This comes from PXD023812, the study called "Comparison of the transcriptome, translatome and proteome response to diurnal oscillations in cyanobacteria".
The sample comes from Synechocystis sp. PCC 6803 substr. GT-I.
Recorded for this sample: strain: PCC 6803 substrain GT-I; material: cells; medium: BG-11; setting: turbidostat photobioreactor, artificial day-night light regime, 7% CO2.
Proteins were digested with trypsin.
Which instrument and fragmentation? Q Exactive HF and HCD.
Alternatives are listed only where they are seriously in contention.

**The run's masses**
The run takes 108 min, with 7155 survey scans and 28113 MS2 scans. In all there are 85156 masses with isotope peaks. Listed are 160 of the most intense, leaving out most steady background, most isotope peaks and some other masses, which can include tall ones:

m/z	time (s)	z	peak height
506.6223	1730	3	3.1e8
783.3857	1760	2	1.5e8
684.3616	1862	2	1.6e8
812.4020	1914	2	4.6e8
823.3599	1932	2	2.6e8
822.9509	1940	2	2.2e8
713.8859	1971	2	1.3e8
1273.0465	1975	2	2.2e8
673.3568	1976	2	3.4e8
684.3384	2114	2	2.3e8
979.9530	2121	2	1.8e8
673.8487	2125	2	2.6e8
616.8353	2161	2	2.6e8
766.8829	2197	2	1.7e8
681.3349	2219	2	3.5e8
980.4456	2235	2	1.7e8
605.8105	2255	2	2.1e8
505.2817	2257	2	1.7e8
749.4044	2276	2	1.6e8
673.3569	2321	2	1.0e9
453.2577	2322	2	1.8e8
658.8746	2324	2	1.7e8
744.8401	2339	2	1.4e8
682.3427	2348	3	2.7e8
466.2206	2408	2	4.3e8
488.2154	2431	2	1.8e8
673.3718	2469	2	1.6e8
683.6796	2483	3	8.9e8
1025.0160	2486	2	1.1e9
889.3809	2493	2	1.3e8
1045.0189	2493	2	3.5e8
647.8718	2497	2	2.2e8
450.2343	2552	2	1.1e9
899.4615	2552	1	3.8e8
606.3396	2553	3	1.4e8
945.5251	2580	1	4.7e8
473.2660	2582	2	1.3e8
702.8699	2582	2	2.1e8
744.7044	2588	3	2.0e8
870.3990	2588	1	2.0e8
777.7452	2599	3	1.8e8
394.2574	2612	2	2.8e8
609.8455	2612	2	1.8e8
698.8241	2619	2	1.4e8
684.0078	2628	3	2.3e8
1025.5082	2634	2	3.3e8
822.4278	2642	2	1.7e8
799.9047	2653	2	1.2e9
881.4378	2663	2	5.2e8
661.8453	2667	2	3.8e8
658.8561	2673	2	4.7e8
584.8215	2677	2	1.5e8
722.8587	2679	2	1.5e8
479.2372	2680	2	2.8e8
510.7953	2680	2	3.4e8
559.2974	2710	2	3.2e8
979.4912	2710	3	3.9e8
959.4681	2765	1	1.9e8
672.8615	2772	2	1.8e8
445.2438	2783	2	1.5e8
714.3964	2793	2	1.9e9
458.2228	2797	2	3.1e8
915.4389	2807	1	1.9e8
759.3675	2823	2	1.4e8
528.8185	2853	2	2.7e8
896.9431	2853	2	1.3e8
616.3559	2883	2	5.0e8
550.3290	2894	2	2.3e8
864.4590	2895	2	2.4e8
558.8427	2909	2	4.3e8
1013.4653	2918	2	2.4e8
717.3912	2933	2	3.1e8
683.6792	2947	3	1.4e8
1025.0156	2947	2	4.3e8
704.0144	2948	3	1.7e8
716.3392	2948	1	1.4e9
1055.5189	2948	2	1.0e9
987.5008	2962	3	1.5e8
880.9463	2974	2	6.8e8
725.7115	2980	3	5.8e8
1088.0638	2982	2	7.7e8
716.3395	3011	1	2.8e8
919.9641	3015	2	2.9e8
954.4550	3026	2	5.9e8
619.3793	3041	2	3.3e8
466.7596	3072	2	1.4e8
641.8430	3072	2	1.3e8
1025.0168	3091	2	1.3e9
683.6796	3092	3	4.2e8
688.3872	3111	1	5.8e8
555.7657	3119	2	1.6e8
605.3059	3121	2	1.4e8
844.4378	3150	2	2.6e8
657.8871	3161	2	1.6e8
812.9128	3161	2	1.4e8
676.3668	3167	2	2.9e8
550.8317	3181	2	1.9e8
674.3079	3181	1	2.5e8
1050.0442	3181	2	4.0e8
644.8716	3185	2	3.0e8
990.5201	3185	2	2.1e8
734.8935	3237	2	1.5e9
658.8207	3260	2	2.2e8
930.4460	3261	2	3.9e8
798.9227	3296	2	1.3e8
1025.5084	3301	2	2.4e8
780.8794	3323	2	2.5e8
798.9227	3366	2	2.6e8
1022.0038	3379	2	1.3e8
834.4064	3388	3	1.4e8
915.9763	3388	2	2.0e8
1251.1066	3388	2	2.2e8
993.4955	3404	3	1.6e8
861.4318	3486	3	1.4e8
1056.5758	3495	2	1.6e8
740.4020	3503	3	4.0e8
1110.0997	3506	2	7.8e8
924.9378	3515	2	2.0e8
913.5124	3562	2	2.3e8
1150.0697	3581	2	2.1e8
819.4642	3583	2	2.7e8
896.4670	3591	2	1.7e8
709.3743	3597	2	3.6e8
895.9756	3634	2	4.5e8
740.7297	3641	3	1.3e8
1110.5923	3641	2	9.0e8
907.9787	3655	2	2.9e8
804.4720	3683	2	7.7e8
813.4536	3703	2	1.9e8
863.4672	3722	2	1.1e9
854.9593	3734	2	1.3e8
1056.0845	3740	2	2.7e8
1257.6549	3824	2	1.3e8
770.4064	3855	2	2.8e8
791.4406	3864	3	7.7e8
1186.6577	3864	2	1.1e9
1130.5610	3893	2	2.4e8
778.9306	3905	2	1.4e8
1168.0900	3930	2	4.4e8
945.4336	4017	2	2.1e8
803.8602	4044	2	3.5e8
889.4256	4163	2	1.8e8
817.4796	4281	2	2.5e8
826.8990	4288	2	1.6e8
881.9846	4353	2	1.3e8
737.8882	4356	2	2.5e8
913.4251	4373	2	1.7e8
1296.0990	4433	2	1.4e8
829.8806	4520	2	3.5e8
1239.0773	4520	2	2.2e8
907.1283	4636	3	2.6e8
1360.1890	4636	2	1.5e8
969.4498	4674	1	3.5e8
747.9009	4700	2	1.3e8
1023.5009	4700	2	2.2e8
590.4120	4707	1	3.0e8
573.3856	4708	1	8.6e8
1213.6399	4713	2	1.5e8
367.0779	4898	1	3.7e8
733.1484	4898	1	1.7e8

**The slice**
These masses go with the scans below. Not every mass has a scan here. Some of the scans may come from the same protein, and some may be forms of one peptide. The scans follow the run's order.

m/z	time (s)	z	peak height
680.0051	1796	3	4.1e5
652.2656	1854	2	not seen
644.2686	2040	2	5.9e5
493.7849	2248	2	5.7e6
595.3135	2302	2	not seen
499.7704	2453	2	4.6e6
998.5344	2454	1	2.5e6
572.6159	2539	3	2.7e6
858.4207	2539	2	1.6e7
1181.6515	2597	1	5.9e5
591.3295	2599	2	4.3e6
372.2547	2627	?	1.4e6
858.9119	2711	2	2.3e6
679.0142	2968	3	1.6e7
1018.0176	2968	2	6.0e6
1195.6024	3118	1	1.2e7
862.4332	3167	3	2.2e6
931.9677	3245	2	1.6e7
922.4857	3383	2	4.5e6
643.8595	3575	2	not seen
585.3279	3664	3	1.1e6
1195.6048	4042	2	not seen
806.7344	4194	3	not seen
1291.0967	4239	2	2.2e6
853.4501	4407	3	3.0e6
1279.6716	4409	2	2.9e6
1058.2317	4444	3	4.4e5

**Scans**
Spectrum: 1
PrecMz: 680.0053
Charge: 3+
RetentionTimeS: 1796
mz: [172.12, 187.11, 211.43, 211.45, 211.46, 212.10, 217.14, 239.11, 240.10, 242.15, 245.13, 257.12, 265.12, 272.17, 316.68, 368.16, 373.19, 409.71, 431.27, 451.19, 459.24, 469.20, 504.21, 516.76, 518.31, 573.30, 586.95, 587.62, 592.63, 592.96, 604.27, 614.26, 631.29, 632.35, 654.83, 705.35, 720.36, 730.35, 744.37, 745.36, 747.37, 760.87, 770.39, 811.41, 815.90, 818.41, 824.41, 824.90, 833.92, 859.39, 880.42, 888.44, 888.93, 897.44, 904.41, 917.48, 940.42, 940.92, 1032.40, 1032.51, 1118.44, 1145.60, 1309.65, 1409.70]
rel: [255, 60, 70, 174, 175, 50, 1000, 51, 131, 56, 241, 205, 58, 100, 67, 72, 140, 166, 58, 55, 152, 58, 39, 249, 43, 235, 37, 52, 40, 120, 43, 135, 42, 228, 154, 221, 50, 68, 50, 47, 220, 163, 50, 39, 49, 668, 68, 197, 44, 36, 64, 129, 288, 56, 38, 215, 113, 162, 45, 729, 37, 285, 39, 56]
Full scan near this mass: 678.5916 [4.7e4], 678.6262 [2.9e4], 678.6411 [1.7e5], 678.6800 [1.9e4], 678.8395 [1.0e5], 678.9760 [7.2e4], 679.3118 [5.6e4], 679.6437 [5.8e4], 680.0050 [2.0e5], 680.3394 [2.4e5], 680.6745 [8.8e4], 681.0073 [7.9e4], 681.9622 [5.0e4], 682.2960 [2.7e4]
Fragment ions: 431.27 = y4 | 518.31 = y5 | 632.35 = y6 | 316.68 = y6++ | 747.37 = y7 | 818.41 = y8 | 409.71 = y8++ | 917.48 = y9 | 459.24 = y9++ | 1032.51 = y10 | 516.76 = y10++ | 1145.60 = y11 | 573.30 = y11++ | 654.83 = y12++ | 1409.70 = y13 | 705.35 = y13++ | 897.44 = y16++ | 245.13 = b2 | 373.19 = b3 | 730.35 = b6 | 760.87 = y14-NH3++ | 824.41 = y15-H2O++ | 824.90 = y15-NH3++ | 888.44 = y16-H2O++ | 888.93 = y16-NH3++ | 217.14 = a2 | 242.15 = int(IQ) | 257.12 = int(QQ) | 265.12 = int(TY)
Best match: MIQQQTYLN[Deamidated]VADNSGARK (secure)
Source protein: Large ribosomal subunit protein uL14 (rplN, P73310)

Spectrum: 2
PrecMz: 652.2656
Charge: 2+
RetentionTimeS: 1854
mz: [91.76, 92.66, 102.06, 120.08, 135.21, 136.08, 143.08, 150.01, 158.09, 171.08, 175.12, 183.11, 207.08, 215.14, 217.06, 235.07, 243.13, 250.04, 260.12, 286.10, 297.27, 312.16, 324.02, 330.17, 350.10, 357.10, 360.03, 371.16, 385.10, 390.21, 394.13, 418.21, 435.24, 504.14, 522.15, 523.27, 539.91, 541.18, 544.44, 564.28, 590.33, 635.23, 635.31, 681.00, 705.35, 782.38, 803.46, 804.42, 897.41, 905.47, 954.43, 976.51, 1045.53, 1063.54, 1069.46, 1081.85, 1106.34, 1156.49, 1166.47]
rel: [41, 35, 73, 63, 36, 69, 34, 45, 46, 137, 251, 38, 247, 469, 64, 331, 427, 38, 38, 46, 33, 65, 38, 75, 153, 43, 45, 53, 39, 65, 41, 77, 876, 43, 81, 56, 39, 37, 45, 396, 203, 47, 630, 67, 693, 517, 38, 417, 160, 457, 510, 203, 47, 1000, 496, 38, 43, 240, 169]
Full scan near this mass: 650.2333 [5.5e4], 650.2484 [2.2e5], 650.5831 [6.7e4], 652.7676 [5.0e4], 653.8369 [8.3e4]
Fragment ions: 175.12 = y1 | 435.24 = y3 | 564.28 = y4 | 635.31 = y5 | 782.38 = y6 | 897.41 = y7 | 954.43 = y8 | 1069.46 = y9 | 1156.49 = y10 | 235.07 = b2 | 350.10 = b3 | 522.15 = b5 | 158.09 = y1-NH3 | 418.21 = y3-NH3 | 171.08 = b2-CH4SO | 217.06 = b2-H2O | 286.10 = b3-CH4SO | 504.14 = b5-H2O | 207.08 = a2 | 102.06 = imm(E) | 120.08 = imm(F) | 136.08 = imm(Y)
Best match: M[Oxidation]SDGDFAEPYR (secure)
Source protein: Slr0773 protein (slr0773, Q55608)

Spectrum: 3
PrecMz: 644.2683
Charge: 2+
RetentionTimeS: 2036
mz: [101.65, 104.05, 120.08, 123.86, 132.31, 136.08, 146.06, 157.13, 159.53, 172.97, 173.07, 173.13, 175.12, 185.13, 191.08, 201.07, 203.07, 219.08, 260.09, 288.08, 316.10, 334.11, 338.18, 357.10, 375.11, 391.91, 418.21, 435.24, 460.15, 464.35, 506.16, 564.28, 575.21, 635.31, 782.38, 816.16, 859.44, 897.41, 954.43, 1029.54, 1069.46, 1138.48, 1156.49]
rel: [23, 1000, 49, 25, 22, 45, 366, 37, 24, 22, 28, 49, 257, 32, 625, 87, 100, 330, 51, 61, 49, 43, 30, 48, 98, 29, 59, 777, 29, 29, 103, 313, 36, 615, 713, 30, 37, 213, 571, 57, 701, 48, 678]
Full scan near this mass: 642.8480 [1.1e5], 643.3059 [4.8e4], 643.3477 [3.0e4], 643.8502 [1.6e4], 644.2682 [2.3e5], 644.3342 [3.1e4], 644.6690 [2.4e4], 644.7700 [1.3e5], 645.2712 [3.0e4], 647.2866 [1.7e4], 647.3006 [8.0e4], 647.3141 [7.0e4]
Compared with scan 2, the neutral mass is about 15.99 Da lighter. The peaks in common include that scan's y3, y4, y5, y6, y7, y8, y9 and y10. Shifted by that mass: scan 2's b2 to 219.08, b3 to 334.11, b5 to 506.16.
Fragment ions: 175.12 = y1 | 338.18 = y2 | 435.24 = y3 | 564.28 = y4 | 635.31 = y5 | 782.38 = y6 | 897.41 = y7 | 954.43 = y8 | 1069.46 = y9 | 1156.49 = y10 | 219.08 = b2 | 334.11 = b3 | 506.16 = b5 | 418.21 = y3-NH3 | 1138.48 = y10-H2O | 201.07 = b2-H2O | 316.10 = b3-H2O | 191.08 = a2 | 203.07 = int(SD) | 260.09 = int(SDG) | 288.08 = int(DGD) | 375.11 = int(SDGD) | 104.05 = imm(M) | 120.08 = imm(F) | 136.08 = imm(Y)
Best match: MSDGDFAEPYR (secure)
Source protein: Slr0773 protein (slr0773, Q55608)

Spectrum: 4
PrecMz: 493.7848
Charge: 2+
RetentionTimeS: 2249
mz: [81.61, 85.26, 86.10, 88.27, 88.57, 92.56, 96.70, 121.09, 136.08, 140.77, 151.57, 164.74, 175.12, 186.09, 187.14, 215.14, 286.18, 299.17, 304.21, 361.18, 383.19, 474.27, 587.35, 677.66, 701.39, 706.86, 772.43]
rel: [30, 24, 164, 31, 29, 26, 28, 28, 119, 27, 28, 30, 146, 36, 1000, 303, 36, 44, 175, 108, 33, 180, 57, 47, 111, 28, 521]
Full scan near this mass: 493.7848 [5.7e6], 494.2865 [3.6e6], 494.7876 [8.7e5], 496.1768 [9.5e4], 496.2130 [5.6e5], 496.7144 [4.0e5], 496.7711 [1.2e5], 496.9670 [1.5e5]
Fragment ions: 175.12 = y1 | 361.18 = y3 | 474.27 = y4 | 587.35 = y5 | 701.39 = y6 | 772.43 = y7 | 215.14 = b2 | 286.18 = b3 | 383.19 = b4-NH3 | 187.14 = a2 | 186.09 = int(AN) | 299.17 = int(IAN) | 86.10 = imm(L/I)
Best match: TIANIIADR (secure)
Source protein: Serine hydroxymethyltransferase (glyA, P77962)

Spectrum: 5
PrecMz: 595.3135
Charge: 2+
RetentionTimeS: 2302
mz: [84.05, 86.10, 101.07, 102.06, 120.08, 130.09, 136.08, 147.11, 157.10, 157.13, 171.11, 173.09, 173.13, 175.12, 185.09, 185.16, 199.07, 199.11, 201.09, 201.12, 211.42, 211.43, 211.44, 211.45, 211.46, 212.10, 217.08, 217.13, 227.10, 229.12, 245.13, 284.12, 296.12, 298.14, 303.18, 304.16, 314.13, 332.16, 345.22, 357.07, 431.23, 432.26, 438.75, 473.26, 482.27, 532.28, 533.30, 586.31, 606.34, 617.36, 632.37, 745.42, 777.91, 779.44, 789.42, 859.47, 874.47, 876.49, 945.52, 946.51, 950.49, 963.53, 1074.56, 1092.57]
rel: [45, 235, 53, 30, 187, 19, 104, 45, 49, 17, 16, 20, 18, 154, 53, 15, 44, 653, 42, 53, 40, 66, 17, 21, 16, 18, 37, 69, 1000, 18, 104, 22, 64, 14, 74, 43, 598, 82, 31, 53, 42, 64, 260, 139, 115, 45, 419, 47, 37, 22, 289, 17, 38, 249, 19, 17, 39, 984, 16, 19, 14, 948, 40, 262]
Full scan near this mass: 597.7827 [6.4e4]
Fragment ions: 175.12 = y1 | 345.22 = y3 | 432.26 = y4 | 533.30 = y5 | 632.37 = y6 | 779.44 = y7 | 876.49 = y8 | 438.75 = y8++ | 963.53 = y9 | 482.27 = y9++ | 1092.57 = y10 | 227.10 = b2 | 314.13 = b3 | 859.47 = y8-NH3 | 945.52 = y9-H2O | 946.51 = y9-NH3 | 473.26 = y9-H2O++ | 1074.56 = y10-H2O | 296.12 = b3-H2O | 199.11 = a2 | 586.31 = parent-H2O++ | 157.10 = int(SP-CO) | 171.11 = int(GL) | 173.13 = int(VT-CO) | 185.09 = int(SP) | 199.07 = int(ES-H2O) | 201.12 = int(VT) | 217.08 = int(ES) | 217.13 = int(PF-CO) | 245.13 = int(PF) | 332.16 = int(SPF) | 431.23 = int(SPFV) | 532.28 = int(PFVTS) | 84.05 = imm(E-H2O) | 86.10 = imm(L/I) | 102.06 = imm(E) | 120.08 = imm(F)
Best match: PESPFVTSGLR (secure)
Source protein: Serine hydroxymethyltransferase (glyA, P77962)

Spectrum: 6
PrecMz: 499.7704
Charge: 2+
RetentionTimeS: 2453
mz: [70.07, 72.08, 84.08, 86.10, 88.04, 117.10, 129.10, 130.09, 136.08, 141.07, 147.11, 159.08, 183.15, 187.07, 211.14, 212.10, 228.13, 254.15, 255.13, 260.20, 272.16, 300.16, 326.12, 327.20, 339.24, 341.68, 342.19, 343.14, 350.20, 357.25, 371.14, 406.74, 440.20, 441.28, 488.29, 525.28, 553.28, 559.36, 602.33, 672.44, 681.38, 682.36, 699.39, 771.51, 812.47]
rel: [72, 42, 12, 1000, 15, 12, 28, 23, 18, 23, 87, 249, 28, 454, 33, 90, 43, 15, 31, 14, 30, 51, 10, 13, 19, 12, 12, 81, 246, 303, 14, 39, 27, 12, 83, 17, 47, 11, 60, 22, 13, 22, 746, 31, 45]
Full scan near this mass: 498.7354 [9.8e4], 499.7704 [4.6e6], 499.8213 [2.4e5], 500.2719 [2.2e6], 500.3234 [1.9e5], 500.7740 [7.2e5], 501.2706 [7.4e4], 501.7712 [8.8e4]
Fragment ions: 147.11 = y1 | 260.20 = y2 | 357.25 = y3 | 488.29 = y4 | 602.33 = y5 | 699.39 = y6 | 350.20 = y6++ | 812.47 = y7 | 406.74 = y7++ | 187.07 = b2 | 300.16 = b3 | 129.10 = y1-H2O | 130.09 = y1-NH3 | 339.24 = y3-H2O | 682.36 = y6-NH3 | 341.68 = y6-NH3++ | 88.04 = a1 | 159.08 = a2 | 272.16 = a3 | 183.15 = int(LP-CO) | 211.14 = int(LP) | 212.10 = int(PN) | 342.19 = int(MPI) | 343.14 = int(PNM) | 440.20 = int(PNMP) | 553.28 = int(PNMPI) | 70.07 = imm(P) | 84.08 = imm(K-NH3) | 86.10 = imm(L/I)
Best match: DALPNMPIK (secure)
Source protein: Large ribosomal subunit protein uL14 (rplN, P73310)

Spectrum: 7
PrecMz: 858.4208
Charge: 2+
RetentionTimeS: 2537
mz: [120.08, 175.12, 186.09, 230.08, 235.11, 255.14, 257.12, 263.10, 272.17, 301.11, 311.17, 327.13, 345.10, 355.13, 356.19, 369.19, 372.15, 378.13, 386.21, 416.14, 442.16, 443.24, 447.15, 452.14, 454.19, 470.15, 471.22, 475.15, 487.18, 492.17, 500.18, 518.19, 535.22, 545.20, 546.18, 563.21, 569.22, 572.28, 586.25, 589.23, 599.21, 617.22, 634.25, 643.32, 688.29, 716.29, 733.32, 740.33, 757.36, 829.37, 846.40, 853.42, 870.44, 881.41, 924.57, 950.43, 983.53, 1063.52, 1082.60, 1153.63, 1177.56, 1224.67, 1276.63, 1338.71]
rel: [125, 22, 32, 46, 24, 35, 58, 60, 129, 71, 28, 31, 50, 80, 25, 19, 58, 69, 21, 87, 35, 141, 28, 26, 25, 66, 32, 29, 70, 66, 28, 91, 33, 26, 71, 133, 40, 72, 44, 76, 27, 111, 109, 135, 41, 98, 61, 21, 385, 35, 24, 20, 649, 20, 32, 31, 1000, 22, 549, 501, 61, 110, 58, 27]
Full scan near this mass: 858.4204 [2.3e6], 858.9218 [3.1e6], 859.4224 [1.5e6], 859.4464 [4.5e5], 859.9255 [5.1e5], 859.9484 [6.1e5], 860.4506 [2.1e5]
Fragment ions: 175.12 = y1 | 272.17 = y2 | 386.21 = y3 | 443.24 = y4 | 572.28 = y5 | 643.32 = y6 | 757.36 = y7 | 870.44 = y8 | 983.53 = y9 | 1082.60 = y10 | 1153.63 = y11 | 1224.67 = y12 | 1338.71 = y13 | 263.10 = b2 | 378.13 = b3 | 492.17 = b4 | 563.21 = b5 | 634.25 = b6 | 733.32 = b7 | 846.40 = b8 | 255.14 = y2-NH3 | 369.19 = y3-NH3 | 740.33 = y7-NH3 | 853.42 = y8-NH3 | 475.15 = b4-NH3 | 545.20 = b5-H2O | 546.18 = b5-NH3 | 617.22 = b6-NH3 | 716.29 = b7-NH3 | 829.37 = b8-NH3 | 235.11 = a2 | 535.22 = a5 | 186.09 = int(NA) | 230.08 = int(DN) | 257.12 = int(NAA) | 301.11 = int(DNA) | 345.10 = int(DDN) | 356.19 = int(NAAV) | 372.15 = int(DNAA) | 416.14 = int(DDNA) | 120.08 = imm(F)
Best match: FDDNAAVIINAEGNPR (secure)
Source protein: Large ribosomal subunit protein uL14 (rplN, P73310)

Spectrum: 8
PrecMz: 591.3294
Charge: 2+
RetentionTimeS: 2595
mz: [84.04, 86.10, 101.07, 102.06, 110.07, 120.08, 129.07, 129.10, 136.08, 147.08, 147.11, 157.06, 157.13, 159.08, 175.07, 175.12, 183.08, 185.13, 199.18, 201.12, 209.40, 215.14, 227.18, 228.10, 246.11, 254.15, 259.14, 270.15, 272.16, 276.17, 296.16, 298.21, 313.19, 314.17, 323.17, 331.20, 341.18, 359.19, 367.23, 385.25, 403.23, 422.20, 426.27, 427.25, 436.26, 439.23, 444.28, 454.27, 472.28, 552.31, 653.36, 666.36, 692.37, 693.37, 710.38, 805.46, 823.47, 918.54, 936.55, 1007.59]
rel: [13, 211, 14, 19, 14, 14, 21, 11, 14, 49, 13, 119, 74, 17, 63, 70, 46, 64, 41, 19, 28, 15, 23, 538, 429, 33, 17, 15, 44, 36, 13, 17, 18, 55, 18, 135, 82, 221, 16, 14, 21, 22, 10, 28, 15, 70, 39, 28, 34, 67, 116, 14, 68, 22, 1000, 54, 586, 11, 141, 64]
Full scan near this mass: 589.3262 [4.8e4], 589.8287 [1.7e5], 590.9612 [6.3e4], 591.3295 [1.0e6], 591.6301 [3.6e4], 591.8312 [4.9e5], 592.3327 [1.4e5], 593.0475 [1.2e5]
Fragment ions: 175.12 = y1 | 276.17 = y2 | 439.23 = y3 | 552.31 = y4 | 653.36 = y5 | 710.38 = y6 | 823.47 = y7 | 936.55 = y8 | 1007.59 = y9 | 175.07 = b2 | 246.11 = b3 | 359.19 = b4 | 472.28 = b5 | 259.14 = y2-NH3 | 422.20 = y3-NH3 | 692.37 = y6-H2O | 805.46 = y7-H2O | 403.23 = y7-H2O++ | 918.54 = y8-H2O | 157.06 = b2-H2O | 228.10 = b3-H2O | 341.18 = b4-H2O | 454.27 = b5-H2O | 147.08 = a2 | 331.20 = a4 | 444.28 = a5 | 157.13 = int(AL-CO) | 159.08 = int(SA) | 185.13 = int(AL) | 199.18 = int(LL-CO) | 215.14 = int(TL) | 227.18 = int(LL) | 254.15 = int(SAL-H2O) | 272.16 = int(SAL) | 298.21 = int(ALL) | 385.25 = int(SALL) | 86.10 = imm(L/I) | 136.08 = imm(Y)
Best match: SSALLGTLYTR (secure)
Source protein: UDP-N-acetylmuramoyl-L-alanyl-D-glutamate--2,6-diaminopimelate ligase (murE, Q55469)

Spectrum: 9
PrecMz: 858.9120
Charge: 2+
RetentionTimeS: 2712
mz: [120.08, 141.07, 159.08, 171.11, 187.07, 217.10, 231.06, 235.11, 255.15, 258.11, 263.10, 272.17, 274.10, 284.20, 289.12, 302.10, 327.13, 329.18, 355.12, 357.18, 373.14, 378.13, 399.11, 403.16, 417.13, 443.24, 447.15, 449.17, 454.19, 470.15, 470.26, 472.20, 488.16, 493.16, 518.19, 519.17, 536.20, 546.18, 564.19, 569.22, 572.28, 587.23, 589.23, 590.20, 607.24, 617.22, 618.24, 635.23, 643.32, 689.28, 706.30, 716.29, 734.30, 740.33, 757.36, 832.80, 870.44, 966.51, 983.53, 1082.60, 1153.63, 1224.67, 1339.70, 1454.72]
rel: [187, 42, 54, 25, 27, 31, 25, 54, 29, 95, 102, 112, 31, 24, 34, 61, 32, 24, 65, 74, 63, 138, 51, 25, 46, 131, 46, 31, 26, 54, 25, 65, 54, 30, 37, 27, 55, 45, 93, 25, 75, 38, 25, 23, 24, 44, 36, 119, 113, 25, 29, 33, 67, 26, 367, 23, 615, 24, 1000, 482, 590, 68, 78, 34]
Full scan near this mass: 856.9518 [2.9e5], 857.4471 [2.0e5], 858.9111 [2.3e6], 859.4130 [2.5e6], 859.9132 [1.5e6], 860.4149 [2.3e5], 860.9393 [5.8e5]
Relative to scan 7, this peptide measures about 0.98 Da heavier. Recurring here: that scan's y5, y6, y7, y8, y9, y10, y11 and y12. Shifted by that mass: that scan's b4 to 493.16, b5 to 564.19, b6 to 635.23, b7 to 734.30, y13 to 1339.70.
Fragment ions: 272.17 = y2 | 443.24 = y4 | 572.28 = y5 | 643.32 = y6 | 757.36 = y7 | 870.44 = y8 | 983.53 = y9 | 1082.60 = y10 | 1153.63 = y11 | 1224.67 = y12 | 1339.70 = y13 | 1454.72 = y14 | 263.10 = b2 | 378.13 = b3 | 493.16 = b4 | 564.19 = b5 | 635.23 = b6 | 734.30 = b7 | 255.15 = y2-NH3 | 740.33 = y7-NH3 | 966.51 = y9-NH3 | 546.18 = b5-H2O | 617.22 = b6-H2O | 716.29 = b7-H2O | 235.11 = a2 | 536.20 = a5 | 607.24 = a6 | 706.30 = a7 | 159.08 = int(N[Deamidated]A-CO) | 171.11 = int(AV) | 187.07 = int(N[Deamidated]A) | 231.06 = int(DD) | 258.11 = int(N[Deamidated]AA) | 284.20 = int(AVI) | 302.10 = int(DN[Deamidated]A) | 357.18 = int(N[Deamidated]AAV) | 373.14 = int(DN[Deamidated]AA) | 417.13 = int(DDN[Deamidated]A) | 120.08 = imm(F)
Best match: FDDN[Deamidated]AAVIINAEGNPR (secure)
Source protein: Large ribosomal subunit protein uL14 (rplN, P73310)

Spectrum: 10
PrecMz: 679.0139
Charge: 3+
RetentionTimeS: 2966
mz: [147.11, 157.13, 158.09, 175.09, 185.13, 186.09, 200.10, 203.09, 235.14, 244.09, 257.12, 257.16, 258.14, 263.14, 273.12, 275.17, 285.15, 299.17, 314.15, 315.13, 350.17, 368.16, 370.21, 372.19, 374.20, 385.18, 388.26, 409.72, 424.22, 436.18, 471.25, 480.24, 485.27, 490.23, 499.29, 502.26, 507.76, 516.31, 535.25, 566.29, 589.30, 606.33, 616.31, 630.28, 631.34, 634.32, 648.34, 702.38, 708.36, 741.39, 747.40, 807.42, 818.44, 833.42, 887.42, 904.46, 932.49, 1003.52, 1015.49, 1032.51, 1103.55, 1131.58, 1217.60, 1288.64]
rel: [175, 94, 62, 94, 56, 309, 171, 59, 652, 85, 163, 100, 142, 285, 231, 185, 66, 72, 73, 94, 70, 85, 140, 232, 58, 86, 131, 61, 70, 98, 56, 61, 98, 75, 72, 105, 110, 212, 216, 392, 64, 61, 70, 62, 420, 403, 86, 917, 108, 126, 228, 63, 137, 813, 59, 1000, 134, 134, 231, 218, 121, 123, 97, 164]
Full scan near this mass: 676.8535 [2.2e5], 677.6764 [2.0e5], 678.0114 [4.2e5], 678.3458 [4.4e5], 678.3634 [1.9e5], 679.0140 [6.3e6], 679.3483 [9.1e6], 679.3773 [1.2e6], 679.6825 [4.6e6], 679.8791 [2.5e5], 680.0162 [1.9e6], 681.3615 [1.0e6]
Fragment ions: 147.11 = y1 | 275.17 = y2 | 388.26 = y3 | 516.31 = y4 | 631.34 = y5 | 702.38 = y6 | 833.42 = y7 | 904.46 = y8 | 1032.51 = y9 | 1103.55 = y10 | 1217.60 = y11 | 1288.64 = y12 | 263.14 = b2 | 350.17 = b3 | 535.25 = b5 | 634.32 = b6 | 747.40 = b7 | 818.44 = b8 | 932.49 = b9 | 1003.52 = b10 | 1131.58 = b11 | 257.16 = y2-H2O | 258.14 = y2-NH3 | 499.29 = y4-NH3 | 887.42 = y8-NH3 | 1015.49 = y9-NH3 | 507.76 = y9-H2O++ | 616.31 = b6-H2O | 235.14 = a2 | 606.33 = a6 | 157.13 = int(IA-CO) | 158.09 = int(GQ-CO) | 175.09 = int(AM-CO) | 185.13 = int(IA) | 186.09 = int(GQ) | 200.10 = int(AQ) | 203.09 = int(AM) | 244.09 = int(DQ) | 257.12 = int(ANA) | 273.12 = int(SGQ) | 285.15 = int(GQV) | 299.17 = int(IAN) | 314.15 = int(NAQ) | 315.13 = int(ADQ) | 370.21 = int(QLQ) | 372.19 = int(SGQV) | 385.18 = int(ANAQ) | 436.18 = int(YSGQ)
Best match: VYSGQVIANAQAMADQLQK (secure)
Source protein: Serine hydroxymethyltransferase (glyA, P77962)

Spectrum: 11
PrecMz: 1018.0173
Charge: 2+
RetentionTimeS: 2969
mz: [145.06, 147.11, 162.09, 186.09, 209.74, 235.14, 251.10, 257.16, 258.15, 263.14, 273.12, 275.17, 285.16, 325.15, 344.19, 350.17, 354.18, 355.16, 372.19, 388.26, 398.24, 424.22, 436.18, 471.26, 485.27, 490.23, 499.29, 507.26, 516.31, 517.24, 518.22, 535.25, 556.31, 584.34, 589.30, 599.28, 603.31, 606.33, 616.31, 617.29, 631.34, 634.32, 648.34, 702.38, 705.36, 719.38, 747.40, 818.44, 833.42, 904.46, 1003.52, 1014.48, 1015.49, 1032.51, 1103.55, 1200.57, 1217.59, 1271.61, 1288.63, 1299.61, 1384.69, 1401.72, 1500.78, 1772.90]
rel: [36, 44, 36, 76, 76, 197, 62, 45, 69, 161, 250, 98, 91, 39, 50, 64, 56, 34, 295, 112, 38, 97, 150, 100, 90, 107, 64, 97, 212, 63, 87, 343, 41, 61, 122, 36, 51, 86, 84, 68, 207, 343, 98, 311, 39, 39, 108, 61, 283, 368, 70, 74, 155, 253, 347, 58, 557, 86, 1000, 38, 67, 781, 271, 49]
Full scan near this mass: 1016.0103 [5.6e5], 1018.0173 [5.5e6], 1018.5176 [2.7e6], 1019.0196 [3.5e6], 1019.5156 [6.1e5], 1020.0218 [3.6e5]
Same neutral mass as scan 10, in a different charge state and at about the same time. The peaks in common include that scan's y5, y6, y7, y8, y9, y10, y11 and y12.
Fragment ions: 147.11 = y1 | 275.17 = y2 | 388.26 = y3 | 516.31 = y4 | 631.34 = y5 | 702.38 = y6 | 833.42 = y7 | 904.46 = y8 | 1032.51 = y9 | 1103.55 = y10 | 1217.59 = y11 | 1288.63 = y12 | 1401.72 = y13 | 1500.78 = y14 | 1772.90 = y17 | 263.14 = b2 | 350.17 = b3 | 535.25 = b5 | 634.32 = b6 | 747.40 = b7 | 818.44 = b8 | 1003.52 = b10 | 257.16 = y2-H2O | 258.15 = y2-NH3 | 499.29 = y4-NH3 | 1015.49 = y9-NH3 | 1200.57 = y11-NH3 | 1271.61 = y12-NH3 | 1384.69 = y13-NH3 | 517.24 = b5-H2O | 518.22 = b5-NH3 | 616.31 = b6-H2O | 617.29 = b6-NH3 | 235.14 = a2 | 507.26 = a5 | 145.06 = int(SG) | 186.09 = int(GQ) | 251.10 = int(YS) | 273.12 = int(SGQ) | 285.16 = int(GQV) | 372.19 = int(SGQV) | 398.24 = int(GQVI) | 436.18 = int(YSGQ)
Best match: VYSGQVIANAQAMADQLQK (secure)
Source protein: Serine hydroxymethyltransferase (glyA, P77962)

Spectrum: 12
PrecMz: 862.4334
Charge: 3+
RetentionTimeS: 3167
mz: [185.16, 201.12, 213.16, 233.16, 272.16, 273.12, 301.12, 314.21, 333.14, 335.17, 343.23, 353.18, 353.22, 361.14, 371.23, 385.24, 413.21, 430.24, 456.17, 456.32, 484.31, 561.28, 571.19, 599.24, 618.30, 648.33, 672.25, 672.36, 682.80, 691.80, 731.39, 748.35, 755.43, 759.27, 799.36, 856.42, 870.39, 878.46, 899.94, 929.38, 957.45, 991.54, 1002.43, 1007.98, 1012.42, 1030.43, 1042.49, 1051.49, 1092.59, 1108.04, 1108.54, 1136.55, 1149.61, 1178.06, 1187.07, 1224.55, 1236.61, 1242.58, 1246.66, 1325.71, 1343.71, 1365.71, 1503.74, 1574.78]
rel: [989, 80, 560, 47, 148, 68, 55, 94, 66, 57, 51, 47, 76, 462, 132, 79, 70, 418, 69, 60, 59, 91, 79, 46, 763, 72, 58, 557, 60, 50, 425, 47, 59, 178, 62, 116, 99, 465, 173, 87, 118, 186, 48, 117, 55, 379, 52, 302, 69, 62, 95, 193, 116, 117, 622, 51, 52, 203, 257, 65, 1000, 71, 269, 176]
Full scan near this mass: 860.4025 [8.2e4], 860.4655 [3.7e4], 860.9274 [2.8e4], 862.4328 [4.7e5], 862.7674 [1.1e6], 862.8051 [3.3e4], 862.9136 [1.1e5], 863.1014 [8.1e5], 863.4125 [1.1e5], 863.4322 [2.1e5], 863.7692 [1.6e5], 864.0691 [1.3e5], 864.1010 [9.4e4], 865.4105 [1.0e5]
Fragment ions: 430.24 = y4 | 561.28 = y5 | 618.30 = y6 | 731.39 = y7 | 878.46 = y8 | 991.54 = y9 | 1092.59 = y10 | 1149.61 = y11 | 1246.66 = y12 | 1343.71 = y13 | 672.36 = y13++ | 1503.74 = y14 | 1574.78 = y15 | 856.42 = y16++ | 899.94 = y17++ | 957.45 = y18++ | 1007.98 = y19++ | 1051.49 = y20++ | 1108.04 = y21++ | 1136.55 = y22++ | 1187.07 = y23++ | 1236.61 = y24++ | 213.16 = b2 | 314.21 = b3 | 371.23 = b4 | 484.31 = b5 | 1242.58 = b12 | 413.21 = y4-NH3 | 1325.71 = y13-H2O | 1042.49 = y20-H2O++ | 1178.06 = y23-H2O++ | 353.22 = b4-H2O | 185.16 = a2 | 343.23 = a4 | 456.32 = a5 | 201.12 = int(VT) | 272.16 = int(TGL) | 353.18 = int(PPGT) | 456.17 = int(SHAC[Carbamidomethyl]) | 1108.54 = y21++ isotope
Best match: IVTGLSTN[Deamidated]SHAC[Carbamidomethyl]PPGTLFIGMPGTR (secure)
Source protein: UDP-N-acetylmuramoyl-L-alanyl-D-glutamate--2,6-diaminopimelate ligase (murE, Q55469)

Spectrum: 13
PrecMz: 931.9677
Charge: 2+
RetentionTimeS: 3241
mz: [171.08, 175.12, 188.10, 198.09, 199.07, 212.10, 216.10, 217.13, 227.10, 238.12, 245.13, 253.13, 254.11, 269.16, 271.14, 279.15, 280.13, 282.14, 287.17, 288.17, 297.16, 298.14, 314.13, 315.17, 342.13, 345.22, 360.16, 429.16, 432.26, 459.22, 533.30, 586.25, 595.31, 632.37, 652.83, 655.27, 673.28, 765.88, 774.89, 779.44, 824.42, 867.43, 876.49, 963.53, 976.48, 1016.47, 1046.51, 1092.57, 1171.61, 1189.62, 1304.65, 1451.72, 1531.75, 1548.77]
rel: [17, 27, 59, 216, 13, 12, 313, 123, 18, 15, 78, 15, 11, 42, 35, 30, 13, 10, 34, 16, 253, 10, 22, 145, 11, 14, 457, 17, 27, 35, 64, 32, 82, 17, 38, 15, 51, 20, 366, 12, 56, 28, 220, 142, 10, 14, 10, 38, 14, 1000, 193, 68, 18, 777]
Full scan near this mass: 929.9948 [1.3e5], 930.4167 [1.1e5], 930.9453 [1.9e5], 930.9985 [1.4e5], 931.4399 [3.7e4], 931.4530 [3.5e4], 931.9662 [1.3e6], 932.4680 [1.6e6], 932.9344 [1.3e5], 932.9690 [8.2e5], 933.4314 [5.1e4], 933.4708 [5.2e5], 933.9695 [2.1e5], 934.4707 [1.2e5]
Against scan 5, the neutral mass is about 673.31 Da heavier. Recurring here: that scan's y3, y4, y5, y6, y7, y8, y9 and y10.
Fragment ions: 175.12 = y1 | 345.22 = y3 | 432.26 = y4 | 533.30 = y5 | 632.37 = y6 | 779.44 = y7 | 876.49 = y8 | 963.53 = y9 | 1092.57 = y10 | 1189.62 = y11 | 595.31 = y11++ | 1304.65 = y12 | 652.83 = y12++ | 1451.72 = y13 | 1548.77 = y14 | 774.89 = y14++ | 824.42 = y15++ | 216.10 = b2 | 315.17 = b3 | 1171.61 = y11-H2O | 1531.75 = y14-NH3 | 765.88 = y14-H2O++ | 198.09 = b2-H2O | 199.07 = b2-NH3 | 297.16 = b3-H2O | 298.14 = b3-NH3 | 188.10 = a2 | 287.17 = a3 | 217.13 = int(PF-CO) | 227.10 = int(PE) | 245.13 = int(PF) | 314.13 = int(PES) | 342.13 = int(DPE) | 360.16 = int(PFD) | 429.16 = int(DPES) | 459.22 = int(VPFD) | 586.25 = int(PFDPE) | 673.28 = int(PFDPES)
Best match: NTVPFDPESPFVTSGLR (secure)
Source protein: Serine hydroxymethyltransferase (glyA, P77962)

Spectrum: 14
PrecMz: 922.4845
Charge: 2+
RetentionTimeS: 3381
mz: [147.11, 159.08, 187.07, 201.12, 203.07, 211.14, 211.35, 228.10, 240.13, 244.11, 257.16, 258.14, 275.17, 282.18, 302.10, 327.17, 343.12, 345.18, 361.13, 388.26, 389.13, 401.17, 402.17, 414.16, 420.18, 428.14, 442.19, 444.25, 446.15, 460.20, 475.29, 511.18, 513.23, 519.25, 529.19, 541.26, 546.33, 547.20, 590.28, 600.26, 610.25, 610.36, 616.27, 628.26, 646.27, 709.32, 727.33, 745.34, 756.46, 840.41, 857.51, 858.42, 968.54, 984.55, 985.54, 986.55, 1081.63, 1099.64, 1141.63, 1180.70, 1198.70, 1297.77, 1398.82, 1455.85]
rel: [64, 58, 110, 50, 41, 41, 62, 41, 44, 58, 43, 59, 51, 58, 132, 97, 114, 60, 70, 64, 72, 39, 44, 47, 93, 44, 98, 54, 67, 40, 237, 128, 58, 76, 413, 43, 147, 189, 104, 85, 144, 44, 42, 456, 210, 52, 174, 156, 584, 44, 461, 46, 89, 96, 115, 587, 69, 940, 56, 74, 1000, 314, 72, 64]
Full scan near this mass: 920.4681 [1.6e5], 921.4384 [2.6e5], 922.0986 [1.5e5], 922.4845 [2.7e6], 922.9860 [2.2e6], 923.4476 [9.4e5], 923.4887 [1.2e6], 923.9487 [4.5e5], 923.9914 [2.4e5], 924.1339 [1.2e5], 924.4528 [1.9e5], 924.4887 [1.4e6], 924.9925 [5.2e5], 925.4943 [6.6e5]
Fragment ions: 147.11 = y1 | 275.17 = y2 | 388.26 = y3 | 475.29 = y4 | 546.33 = y5 | 756.46 = y7 | 857.51 = y8 | 986.55 = y9 | 1099.64 = y10 | 1198.70 = y11 | 1297.77 = y12 | 1398.82 = y13 | 1455.85 = y14 | 187.07 = b2 | 302.10 = b3 | 389.13 = b4 | 446.15 = b5 | 547.20 = b6 | 646.27 = b7 | 745.34 = b8 | 858.42 = b9 | 257.16 = y2-H2O | 258.14 = y2-NH3 | 968.54 = y9-H2O | 1081.63 = y10-H2O | 1180.70 = y11-H2O | 428.14 = b5-H2O | 529.19 = b6-H2O | 628.26 = b7-H2O | 727.33 = b8-H2O | 840.41 = b9-H2O | 159.08 = a2 | 361.13 = a4 | 201.12 = int(TV) | 203.07 = int(DS) | 211.14 = int(PL) | 282.18 = int(PLA) | 345.18 = int(SGTV) | 610.36 = int(PLASLQ)
Best match: DADSGTVVLETPLASLQK (secure)
Source protein: Sll0524 protein (sll0524, Q55521)

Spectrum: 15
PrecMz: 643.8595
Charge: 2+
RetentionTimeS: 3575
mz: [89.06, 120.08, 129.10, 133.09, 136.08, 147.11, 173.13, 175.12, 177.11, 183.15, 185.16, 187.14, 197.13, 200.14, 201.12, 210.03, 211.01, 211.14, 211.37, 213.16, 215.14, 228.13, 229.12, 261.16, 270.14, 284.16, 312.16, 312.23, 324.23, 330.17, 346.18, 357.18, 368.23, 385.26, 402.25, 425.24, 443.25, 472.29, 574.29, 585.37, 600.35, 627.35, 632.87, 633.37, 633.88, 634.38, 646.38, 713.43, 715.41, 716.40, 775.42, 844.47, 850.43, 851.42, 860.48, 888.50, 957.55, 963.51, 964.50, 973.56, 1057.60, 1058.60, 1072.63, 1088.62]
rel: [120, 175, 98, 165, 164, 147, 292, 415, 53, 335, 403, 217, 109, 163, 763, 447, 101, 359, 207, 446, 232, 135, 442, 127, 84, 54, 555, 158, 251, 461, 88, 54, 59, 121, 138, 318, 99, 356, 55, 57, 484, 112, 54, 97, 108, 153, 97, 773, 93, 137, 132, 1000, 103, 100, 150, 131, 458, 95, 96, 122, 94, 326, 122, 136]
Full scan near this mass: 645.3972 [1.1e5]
Fragment ions: 175.12 = y1 | 385.26 = y3 | 472.29 = y4 | 600.35 = y5 | 713.43 = y6 | 844.47 = y7 | 957.55 = y8 | 1058.60 = y9 | 229.12 = b2 | 330.17 = b3 | 443.25 = b4 | 574.29 = b5 | 368.23 = y3-NH3 | 312.16 = b3-H2O | 425.24 = b4-H2O | 201.12 = a2 | 183.15 = int(PL-CO) | 187.14 = int(LT-CO) | 197.13 = int(LT-H2O) | 211.14 = int(PL) | 215.14 = int(LT) | 346.18 = int(TLM)
Best match: DLTLMLQSPLR (secure)
Source protein: Slr1704 protein (slr1704, P73207)

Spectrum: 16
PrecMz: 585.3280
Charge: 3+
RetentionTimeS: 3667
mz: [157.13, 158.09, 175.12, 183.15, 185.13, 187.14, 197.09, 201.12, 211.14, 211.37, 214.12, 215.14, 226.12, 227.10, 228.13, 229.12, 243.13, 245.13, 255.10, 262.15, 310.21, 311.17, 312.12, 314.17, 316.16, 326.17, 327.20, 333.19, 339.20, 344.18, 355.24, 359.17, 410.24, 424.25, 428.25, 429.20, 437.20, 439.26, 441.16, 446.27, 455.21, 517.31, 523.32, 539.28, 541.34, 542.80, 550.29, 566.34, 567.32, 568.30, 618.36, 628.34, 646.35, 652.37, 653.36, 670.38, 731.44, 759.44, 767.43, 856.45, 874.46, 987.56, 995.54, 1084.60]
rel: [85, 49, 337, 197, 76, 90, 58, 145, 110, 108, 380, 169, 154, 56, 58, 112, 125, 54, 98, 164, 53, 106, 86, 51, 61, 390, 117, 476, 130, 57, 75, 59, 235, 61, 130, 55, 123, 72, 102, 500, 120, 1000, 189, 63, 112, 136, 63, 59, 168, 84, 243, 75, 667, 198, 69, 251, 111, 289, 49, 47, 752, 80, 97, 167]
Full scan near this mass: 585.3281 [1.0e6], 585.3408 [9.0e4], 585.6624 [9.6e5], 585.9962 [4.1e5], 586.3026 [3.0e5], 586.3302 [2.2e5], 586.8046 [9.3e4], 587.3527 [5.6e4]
Fragment ions: 175.12 = y1 | 262.15 = y2 | 333.19 = y3 | 446.27 = y4 | 517.31 = y5 | 646.35 = y6 | 759.44 = y7 | 874.46 = y8 | 1084.60 = y10 | 542.80 = y10++ | 214.12 = b2 | 327.20 = b3 | 428.25 = b4 | 541.34 = b5 | 670.38 = b6 | 767.43 = b7 | 995.54 = b9 | 158.09 = y1-NH3 | 245.13 = y2-NH3 | 316.16 = y3-NH3 | 628.34 = y6-H2O | 856.45 = y8-H2O | 197.09 = b2-NH3 | 410.24 = b4-H2O | 523.32 = b5-H2O | 652.37 = b6-H2O | 157.13 = int(AI-CO) | 183.15 = int(PI-CO) | 185.13 = int(AI) | 187.14 = int(LT-CO) | 201.12 = int(ID-CO) | 211.14 = int(PI) | 215.14 = int(LT) | 227.10 = int(EP) | 228.13 = int(NL) | 229.12 = int(ID) | 243.13 = int(IE) | 314.17 = int(LEA) | 326.17 = int(PID) | 344.18 = int(TIE) | 429.20 = int(DLEA) | 439.26 = int(PIDL) | 455.21 = int(EPID) | 568.30 = int(PIDLE)
Best match: VNLTIEPIDLEAIASR (secure)
Source protein: N-acetyl-gamma-glutamyl-phosphate reductase (argC, P54899)

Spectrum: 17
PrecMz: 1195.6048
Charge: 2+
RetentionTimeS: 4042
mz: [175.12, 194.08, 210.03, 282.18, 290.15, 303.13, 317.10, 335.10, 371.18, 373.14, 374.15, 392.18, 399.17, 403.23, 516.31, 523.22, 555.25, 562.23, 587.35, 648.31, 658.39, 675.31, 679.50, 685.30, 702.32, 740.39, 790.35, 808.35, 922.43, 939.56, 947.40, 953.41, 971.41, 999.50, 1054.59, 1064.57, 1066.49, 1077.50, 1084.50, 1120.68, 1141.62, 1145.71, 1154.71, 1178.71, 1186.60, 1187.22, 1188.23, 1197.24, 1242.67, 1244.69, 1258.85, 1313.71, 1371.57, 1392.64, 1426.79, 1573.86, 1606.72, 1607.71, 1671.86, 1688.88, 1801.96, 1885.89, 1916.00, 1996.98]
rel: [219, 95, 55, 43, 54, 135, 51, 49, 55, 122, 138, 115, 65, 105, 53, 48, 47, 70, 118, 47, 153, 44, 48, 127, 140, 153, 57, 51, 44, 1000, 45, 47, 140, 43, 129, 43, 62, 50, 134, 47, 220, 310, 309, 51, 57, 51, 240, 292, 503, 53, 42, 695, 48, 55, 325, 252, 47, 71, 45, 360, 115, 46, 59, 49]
Fragment ions: 175.12 = y1 | 290.15 = y2 | 403.23 = y3 | 516.31 = y4 | 587.35 = y5 | 658.39 = y6 | 939.56 = y9 | 1054.59 = y10 | 1141.62 = y11 | 1242.67 = y12 | 1313.71 = y13 | 1426.79 = y14 | 1573.86 = y15 | 1688.88 = y16 | 1801.96 = y17 | 1916.00 = y18 | 374.15 = b3 | 702.32 = b6 | 1077.50 = b9 | 1671.86 = y16-NH3 | 685.30 = b6-NH3 | 947.40 = b8-NH3 | 1186.60 = parent-H2O++ | 282.18 = int(PAL)
Best match: MNQTNLDFLATSDPALAAIIDR (secure)
Source protein: Serine hydroxymethyltransferase (glyA, P77962)

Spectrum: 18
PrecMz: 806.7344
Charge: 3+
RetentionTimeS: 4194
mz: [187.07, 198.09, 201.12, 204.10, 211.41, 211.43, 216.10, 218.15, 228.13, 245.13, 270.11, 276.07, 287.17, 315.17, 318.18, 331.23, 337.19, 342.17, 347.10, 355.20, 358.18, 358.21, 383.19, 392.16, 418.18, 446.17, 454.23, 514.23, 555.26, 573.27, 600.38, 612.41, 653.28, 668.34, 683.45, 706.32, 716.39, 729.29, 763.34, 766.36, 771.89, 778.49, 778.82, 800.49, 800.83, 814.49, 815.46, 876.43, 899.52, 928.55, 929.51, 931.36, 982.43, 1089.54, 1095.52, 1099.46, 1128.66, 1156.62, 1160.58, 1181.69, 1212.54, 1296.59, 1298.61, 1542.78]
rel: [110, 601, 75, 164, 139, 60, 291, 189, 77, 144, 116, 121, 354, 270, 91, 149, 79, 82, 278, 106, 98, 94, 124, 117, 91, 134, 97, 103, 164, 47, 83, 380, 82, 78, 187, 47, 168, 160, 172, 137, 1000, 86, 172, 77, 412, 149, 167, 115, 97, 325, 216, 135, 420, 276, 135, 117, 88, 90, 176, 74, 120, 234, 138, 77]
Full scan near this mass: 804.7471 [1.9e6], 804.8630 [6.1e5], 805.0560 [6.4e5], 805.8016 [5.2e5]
Fragment ions: 218.15 = y2 | 331.23 = y3 | 612.41 = y6 | 683.45 = y7 | 814.49 = y8 | 929.51 = y9 | 1089.54 = y10 | 1160.58 = y11 | 1542.78 = y15 | 771.89 = y15++ | 276.07 = b2 | 347.10 = b3 | 446.17 = b4 | 706.32 = b6 | 763.34 = b7 | 876.43 = b8 | 201.12 = y2-NH3 | 418.18 = a4 | 270.11 = int(PN[Deamidated]G) | 318.18 = int(AVF) | 383.19 = int(GLPN[Deamidated]) | 454.23 = int(PN[Deamidated]GLA)
Best match: C[Carbamidomethyl]DAVFLGLPN[Deamidated]GLAC[Carbamidomethyl]DMAPALLAK (probable)
Source protein: N-acetyl-gamma-glutamyl-phosphate reductase (argC, P54899)

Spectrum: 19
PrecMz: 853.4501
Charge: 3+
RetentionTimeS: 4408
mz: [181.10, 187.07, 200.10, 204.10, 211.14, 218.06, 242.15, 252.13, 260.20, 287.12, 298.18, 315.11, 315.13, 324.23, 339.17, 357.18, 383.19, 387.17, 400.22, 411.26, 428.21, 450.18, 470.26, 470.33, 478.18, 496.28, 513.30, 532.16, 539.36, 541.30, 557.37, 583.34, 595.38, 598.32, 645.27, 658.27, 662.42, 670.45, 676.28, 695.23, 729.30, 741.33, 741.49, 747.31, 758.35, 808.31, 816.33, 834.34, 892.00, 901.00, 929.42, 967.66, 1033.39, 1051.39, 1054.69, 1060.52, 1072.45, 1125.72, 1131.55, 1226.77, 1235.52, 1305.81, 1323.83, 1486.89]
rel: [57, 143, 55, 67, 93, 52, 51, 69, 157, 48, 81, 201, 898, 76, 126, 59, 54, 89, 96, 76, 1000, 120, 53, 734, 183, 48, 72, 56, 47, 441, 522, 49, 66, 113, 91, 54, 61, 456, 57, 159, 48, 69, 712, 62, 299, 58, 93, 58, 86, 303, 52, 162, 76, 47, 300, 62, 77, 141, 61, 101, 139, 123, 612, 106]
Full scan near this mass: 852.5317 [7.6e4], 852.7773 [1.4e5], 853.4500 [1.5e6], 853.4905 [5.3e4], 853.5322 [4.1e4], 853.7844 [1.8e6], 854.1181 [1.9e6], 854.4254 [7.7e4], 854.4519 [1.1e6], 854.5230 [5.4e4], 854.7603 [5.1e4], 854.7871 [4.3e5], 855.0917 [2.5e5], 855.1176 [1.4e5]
Fragment ions: 260.20 = y2 | 470.33 = y4 | 557.37 = y5 | 670.45 = y6 | 741.49 = y7 | 967.66 = y9 | 1054.69 = y10 | 1125.72 = y11 | 1226.77 = y12 | 1323.83 = y13 | 662.42 = y13++ | 1486.89 = y14 | 901.00 = y17++ | 187.07 = b2 | 315.13 = b3 | 428.21 = b4 | 541.30 = b5 | 598.32 = b6 | 758.35 = b7 | 1072.45 = b10 | 1235.52 = b11 | 539.36 = y5-H2O | 1305.81 = y13-H2O | 892.00 = y17-H2O++ | 741.33 = b7-NH3 | 400.22 = a4 | 513.30 = a5 | 200.10 = int(AQ) | 211.14 = int(PL) | 218.06 = int(GC[Carbamidomethyl]) | 242.15 = int(QL) | 298.18 = int(LSP) | 315.11 = int(GC[Carbamidomethyl]P) | 324.23 = int(PLL) | 357.18 = int(PTAS) | 411.26 = int(LSPL) | 470.26 = int(PTASL) | 478.18 = int(PGC[Carbamidomethyl]Y) | 583.34 = int(PTASLL) | 676.28 = int(PGC[Carbamidomethyl]YPT)
Best match: DAQLIGC[Carbamidomethyl]PGC[Carbamidomethyl]YPTASLLALSPLLK (secure)
Source protein: N-acetyl-gamma-glutamyl-phosphate reductase (argC, P54899)

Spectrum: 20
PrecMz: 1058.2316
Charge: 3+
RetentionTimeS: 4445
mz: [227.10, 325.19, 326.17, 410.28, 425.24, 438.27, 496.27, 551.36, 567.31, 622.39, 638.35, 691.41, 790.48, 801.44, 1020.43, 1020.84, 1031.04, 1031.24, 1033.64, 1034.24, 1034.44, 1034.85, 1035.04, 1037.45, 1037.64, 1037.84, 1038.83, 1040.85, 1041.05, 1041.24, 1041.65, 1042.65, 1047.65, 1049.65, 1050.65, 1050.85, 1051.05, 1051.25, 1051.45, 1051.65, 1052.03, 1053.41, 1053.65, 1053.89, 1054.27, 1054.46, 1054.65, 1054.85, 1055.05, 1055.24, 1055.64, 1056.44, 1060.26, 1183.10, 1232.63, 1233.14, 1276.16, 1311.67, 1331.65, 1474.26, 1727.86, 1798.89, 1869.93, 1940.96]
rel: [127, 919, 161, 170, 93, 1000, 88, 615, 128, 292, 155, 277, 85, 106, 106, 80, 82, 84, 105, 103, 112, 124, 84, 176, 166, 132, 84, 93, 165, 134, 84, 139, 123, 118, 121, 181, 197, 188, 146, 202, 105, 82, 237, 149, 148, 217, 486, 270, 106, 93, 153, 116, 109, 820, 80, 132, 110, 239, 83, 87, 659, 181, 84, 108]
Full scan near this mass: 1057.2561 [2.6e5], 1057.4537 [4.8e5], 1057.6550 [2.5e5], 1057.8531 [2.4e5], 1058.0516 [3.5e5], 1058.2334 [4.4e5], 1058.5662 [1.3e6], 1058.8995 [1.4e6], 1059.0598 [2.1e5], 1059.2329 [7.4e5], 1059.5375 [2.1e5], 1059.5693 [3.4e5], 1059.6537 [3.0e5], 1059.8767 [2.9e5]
Fragment ions: 801.44 = y7 | 1331.65 = y12 | 1727.86 = y15 | 1798.89 = y16 | 1869.93 = y17 | 1940.96 = y18 | 1183.10 = y22++ | 1232.63 = y23++ | 1276.16 = y24++ | 1311.67 = y25++ | 325.19 = b3 | 438.27 = b4 | 551.36 = b5 | 622.39 = b6 | 691.41 = b7-H2O | 790.48 = b8-H2O | 410.28 = a4 | 227.10 = int(PE) | 326.17 = int(VPE) | 425.24 = int(VPEV) | 496.27 = int(PEVVA) | 567.31 = int(PEVVAA) | 1233.14 = y23++ isotope
Best match: [Delta:H(2)C(2)]-LGQLLASVPEVVAAAPWLAQESDRC[Carbamidomethyl]PALGK (uncertain)
Source protein: UDP-N-acetylmuramoyl-L-alanyl-D-glutamate--2,6-diaminopimelate ligase (murE, Q55469), if the peptide is right

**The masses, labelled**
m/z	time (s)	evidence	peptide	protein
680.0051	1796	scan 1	MIQQQTYLN[Deamidated]VADNSGARK	rplN
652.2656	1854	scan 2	M[Oxidation]SDGDFAEPYR	Slr0773 protein (Q55608)
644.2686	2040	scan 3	MSDGDFAEPYR	Slr0773 protein (Q55608)
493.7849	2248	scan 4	TIANIIADR	glyA
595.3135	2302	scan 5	PESPFVTSGLR	glyA
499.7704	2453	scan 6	DALPNMPIK	rplN
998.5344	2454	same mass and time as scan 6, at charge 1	DALPNMPIK	rplN
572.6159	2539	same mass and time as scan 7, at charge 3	FDDNAAVIINAEGNPR	rplN
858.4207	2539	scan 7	FDDNAAVIINAEGNPR	rplN
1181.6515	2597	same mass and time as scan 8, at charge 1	SSALLGTLYTR	murE
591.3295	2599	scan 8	SSALLGTLYTR	murE
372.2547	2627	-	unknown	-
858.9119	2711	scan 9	FDDN[Deamidated]AAVIINAEGNPR	rplN
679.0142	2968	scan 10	VYSGQVIANAQAMADQLQK	glyA
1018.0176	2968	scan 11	VYSGQVIANAQAMADQLQK	glyA
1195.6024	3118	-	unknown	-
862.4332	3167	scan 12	IVTGLSTN[Deamidated]SHAC[Carbamidomethyl]PPGTLFIGMPGTR	murE
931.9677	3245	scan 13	NTVPFDPESPFVTSGLR	glyA
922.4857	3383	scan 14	DADSGTVVLETPLASLQK	Sll0524 protein (Q55521)
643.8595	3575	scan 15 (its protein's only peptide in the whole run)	DLTLMLQSPLR	Slr1704 protein (P73207) (rests on one peptide)
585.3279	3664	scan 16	VNLTIEPIDLEAIASR	argC
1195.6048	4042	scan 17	MNQTNLDFLATSDPALAAIIDR	glyA
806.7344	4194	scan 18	C[Carbamidomethyl]DAVFLGLPN[Deamidated]GLAC[Carbamidomethyl]DMAPALLAK	argC
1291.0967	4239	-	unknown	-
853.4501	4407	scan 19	DAQLIGC[Carbamidomethyl]PGC[Carbamidomethyl]YPTASLLALSPLLK	argC
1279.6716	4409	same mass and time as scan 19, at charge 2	DAQLIGC[Carbamidomethyl]PGC[Carbamidomethyl]YPTASLLALSPLLK	argC
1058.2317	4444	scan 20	[Delta:H(2)C(2)]-LGQLLASVPEVVAAAPWLAQESDRC[Carbamidomethyl]PALGK (only a guess)	murE, if the peptide is right

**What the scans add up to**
- Scans 1, 6, 7 and 9: 3 peptides of Large ribosomal subunit protein uL14 (rplN, P73310). These scans cover residues 1-18, 45-53 and 79-94 of its 122 residues.
- Scans 4, 5, 10, 11, 13 and 17: 5 peptides of Serine hydroxymethyltransferase (glyA, P77962). These scans cover residues 1-22, 286-304, 347-363 and 381-389 of its 427 residues.
- Scans 8 and 12: 2 peptides of UDP-N-acetylmuramoyl-L-alanyl-D-glutamate--2,6-diaminopimelate ligase (murE, Q55469). These scans cover residues 34-58 and 147-157 of its 505 residues. Scan 20 may belong here too.
- Scans 16, 18 and 19: 3 peptides of N-acetyl-gamma-glutamyl-phosphate reductase (argC, P54899). These scans cover residues 57-95 and 145-168 of its 351 residues.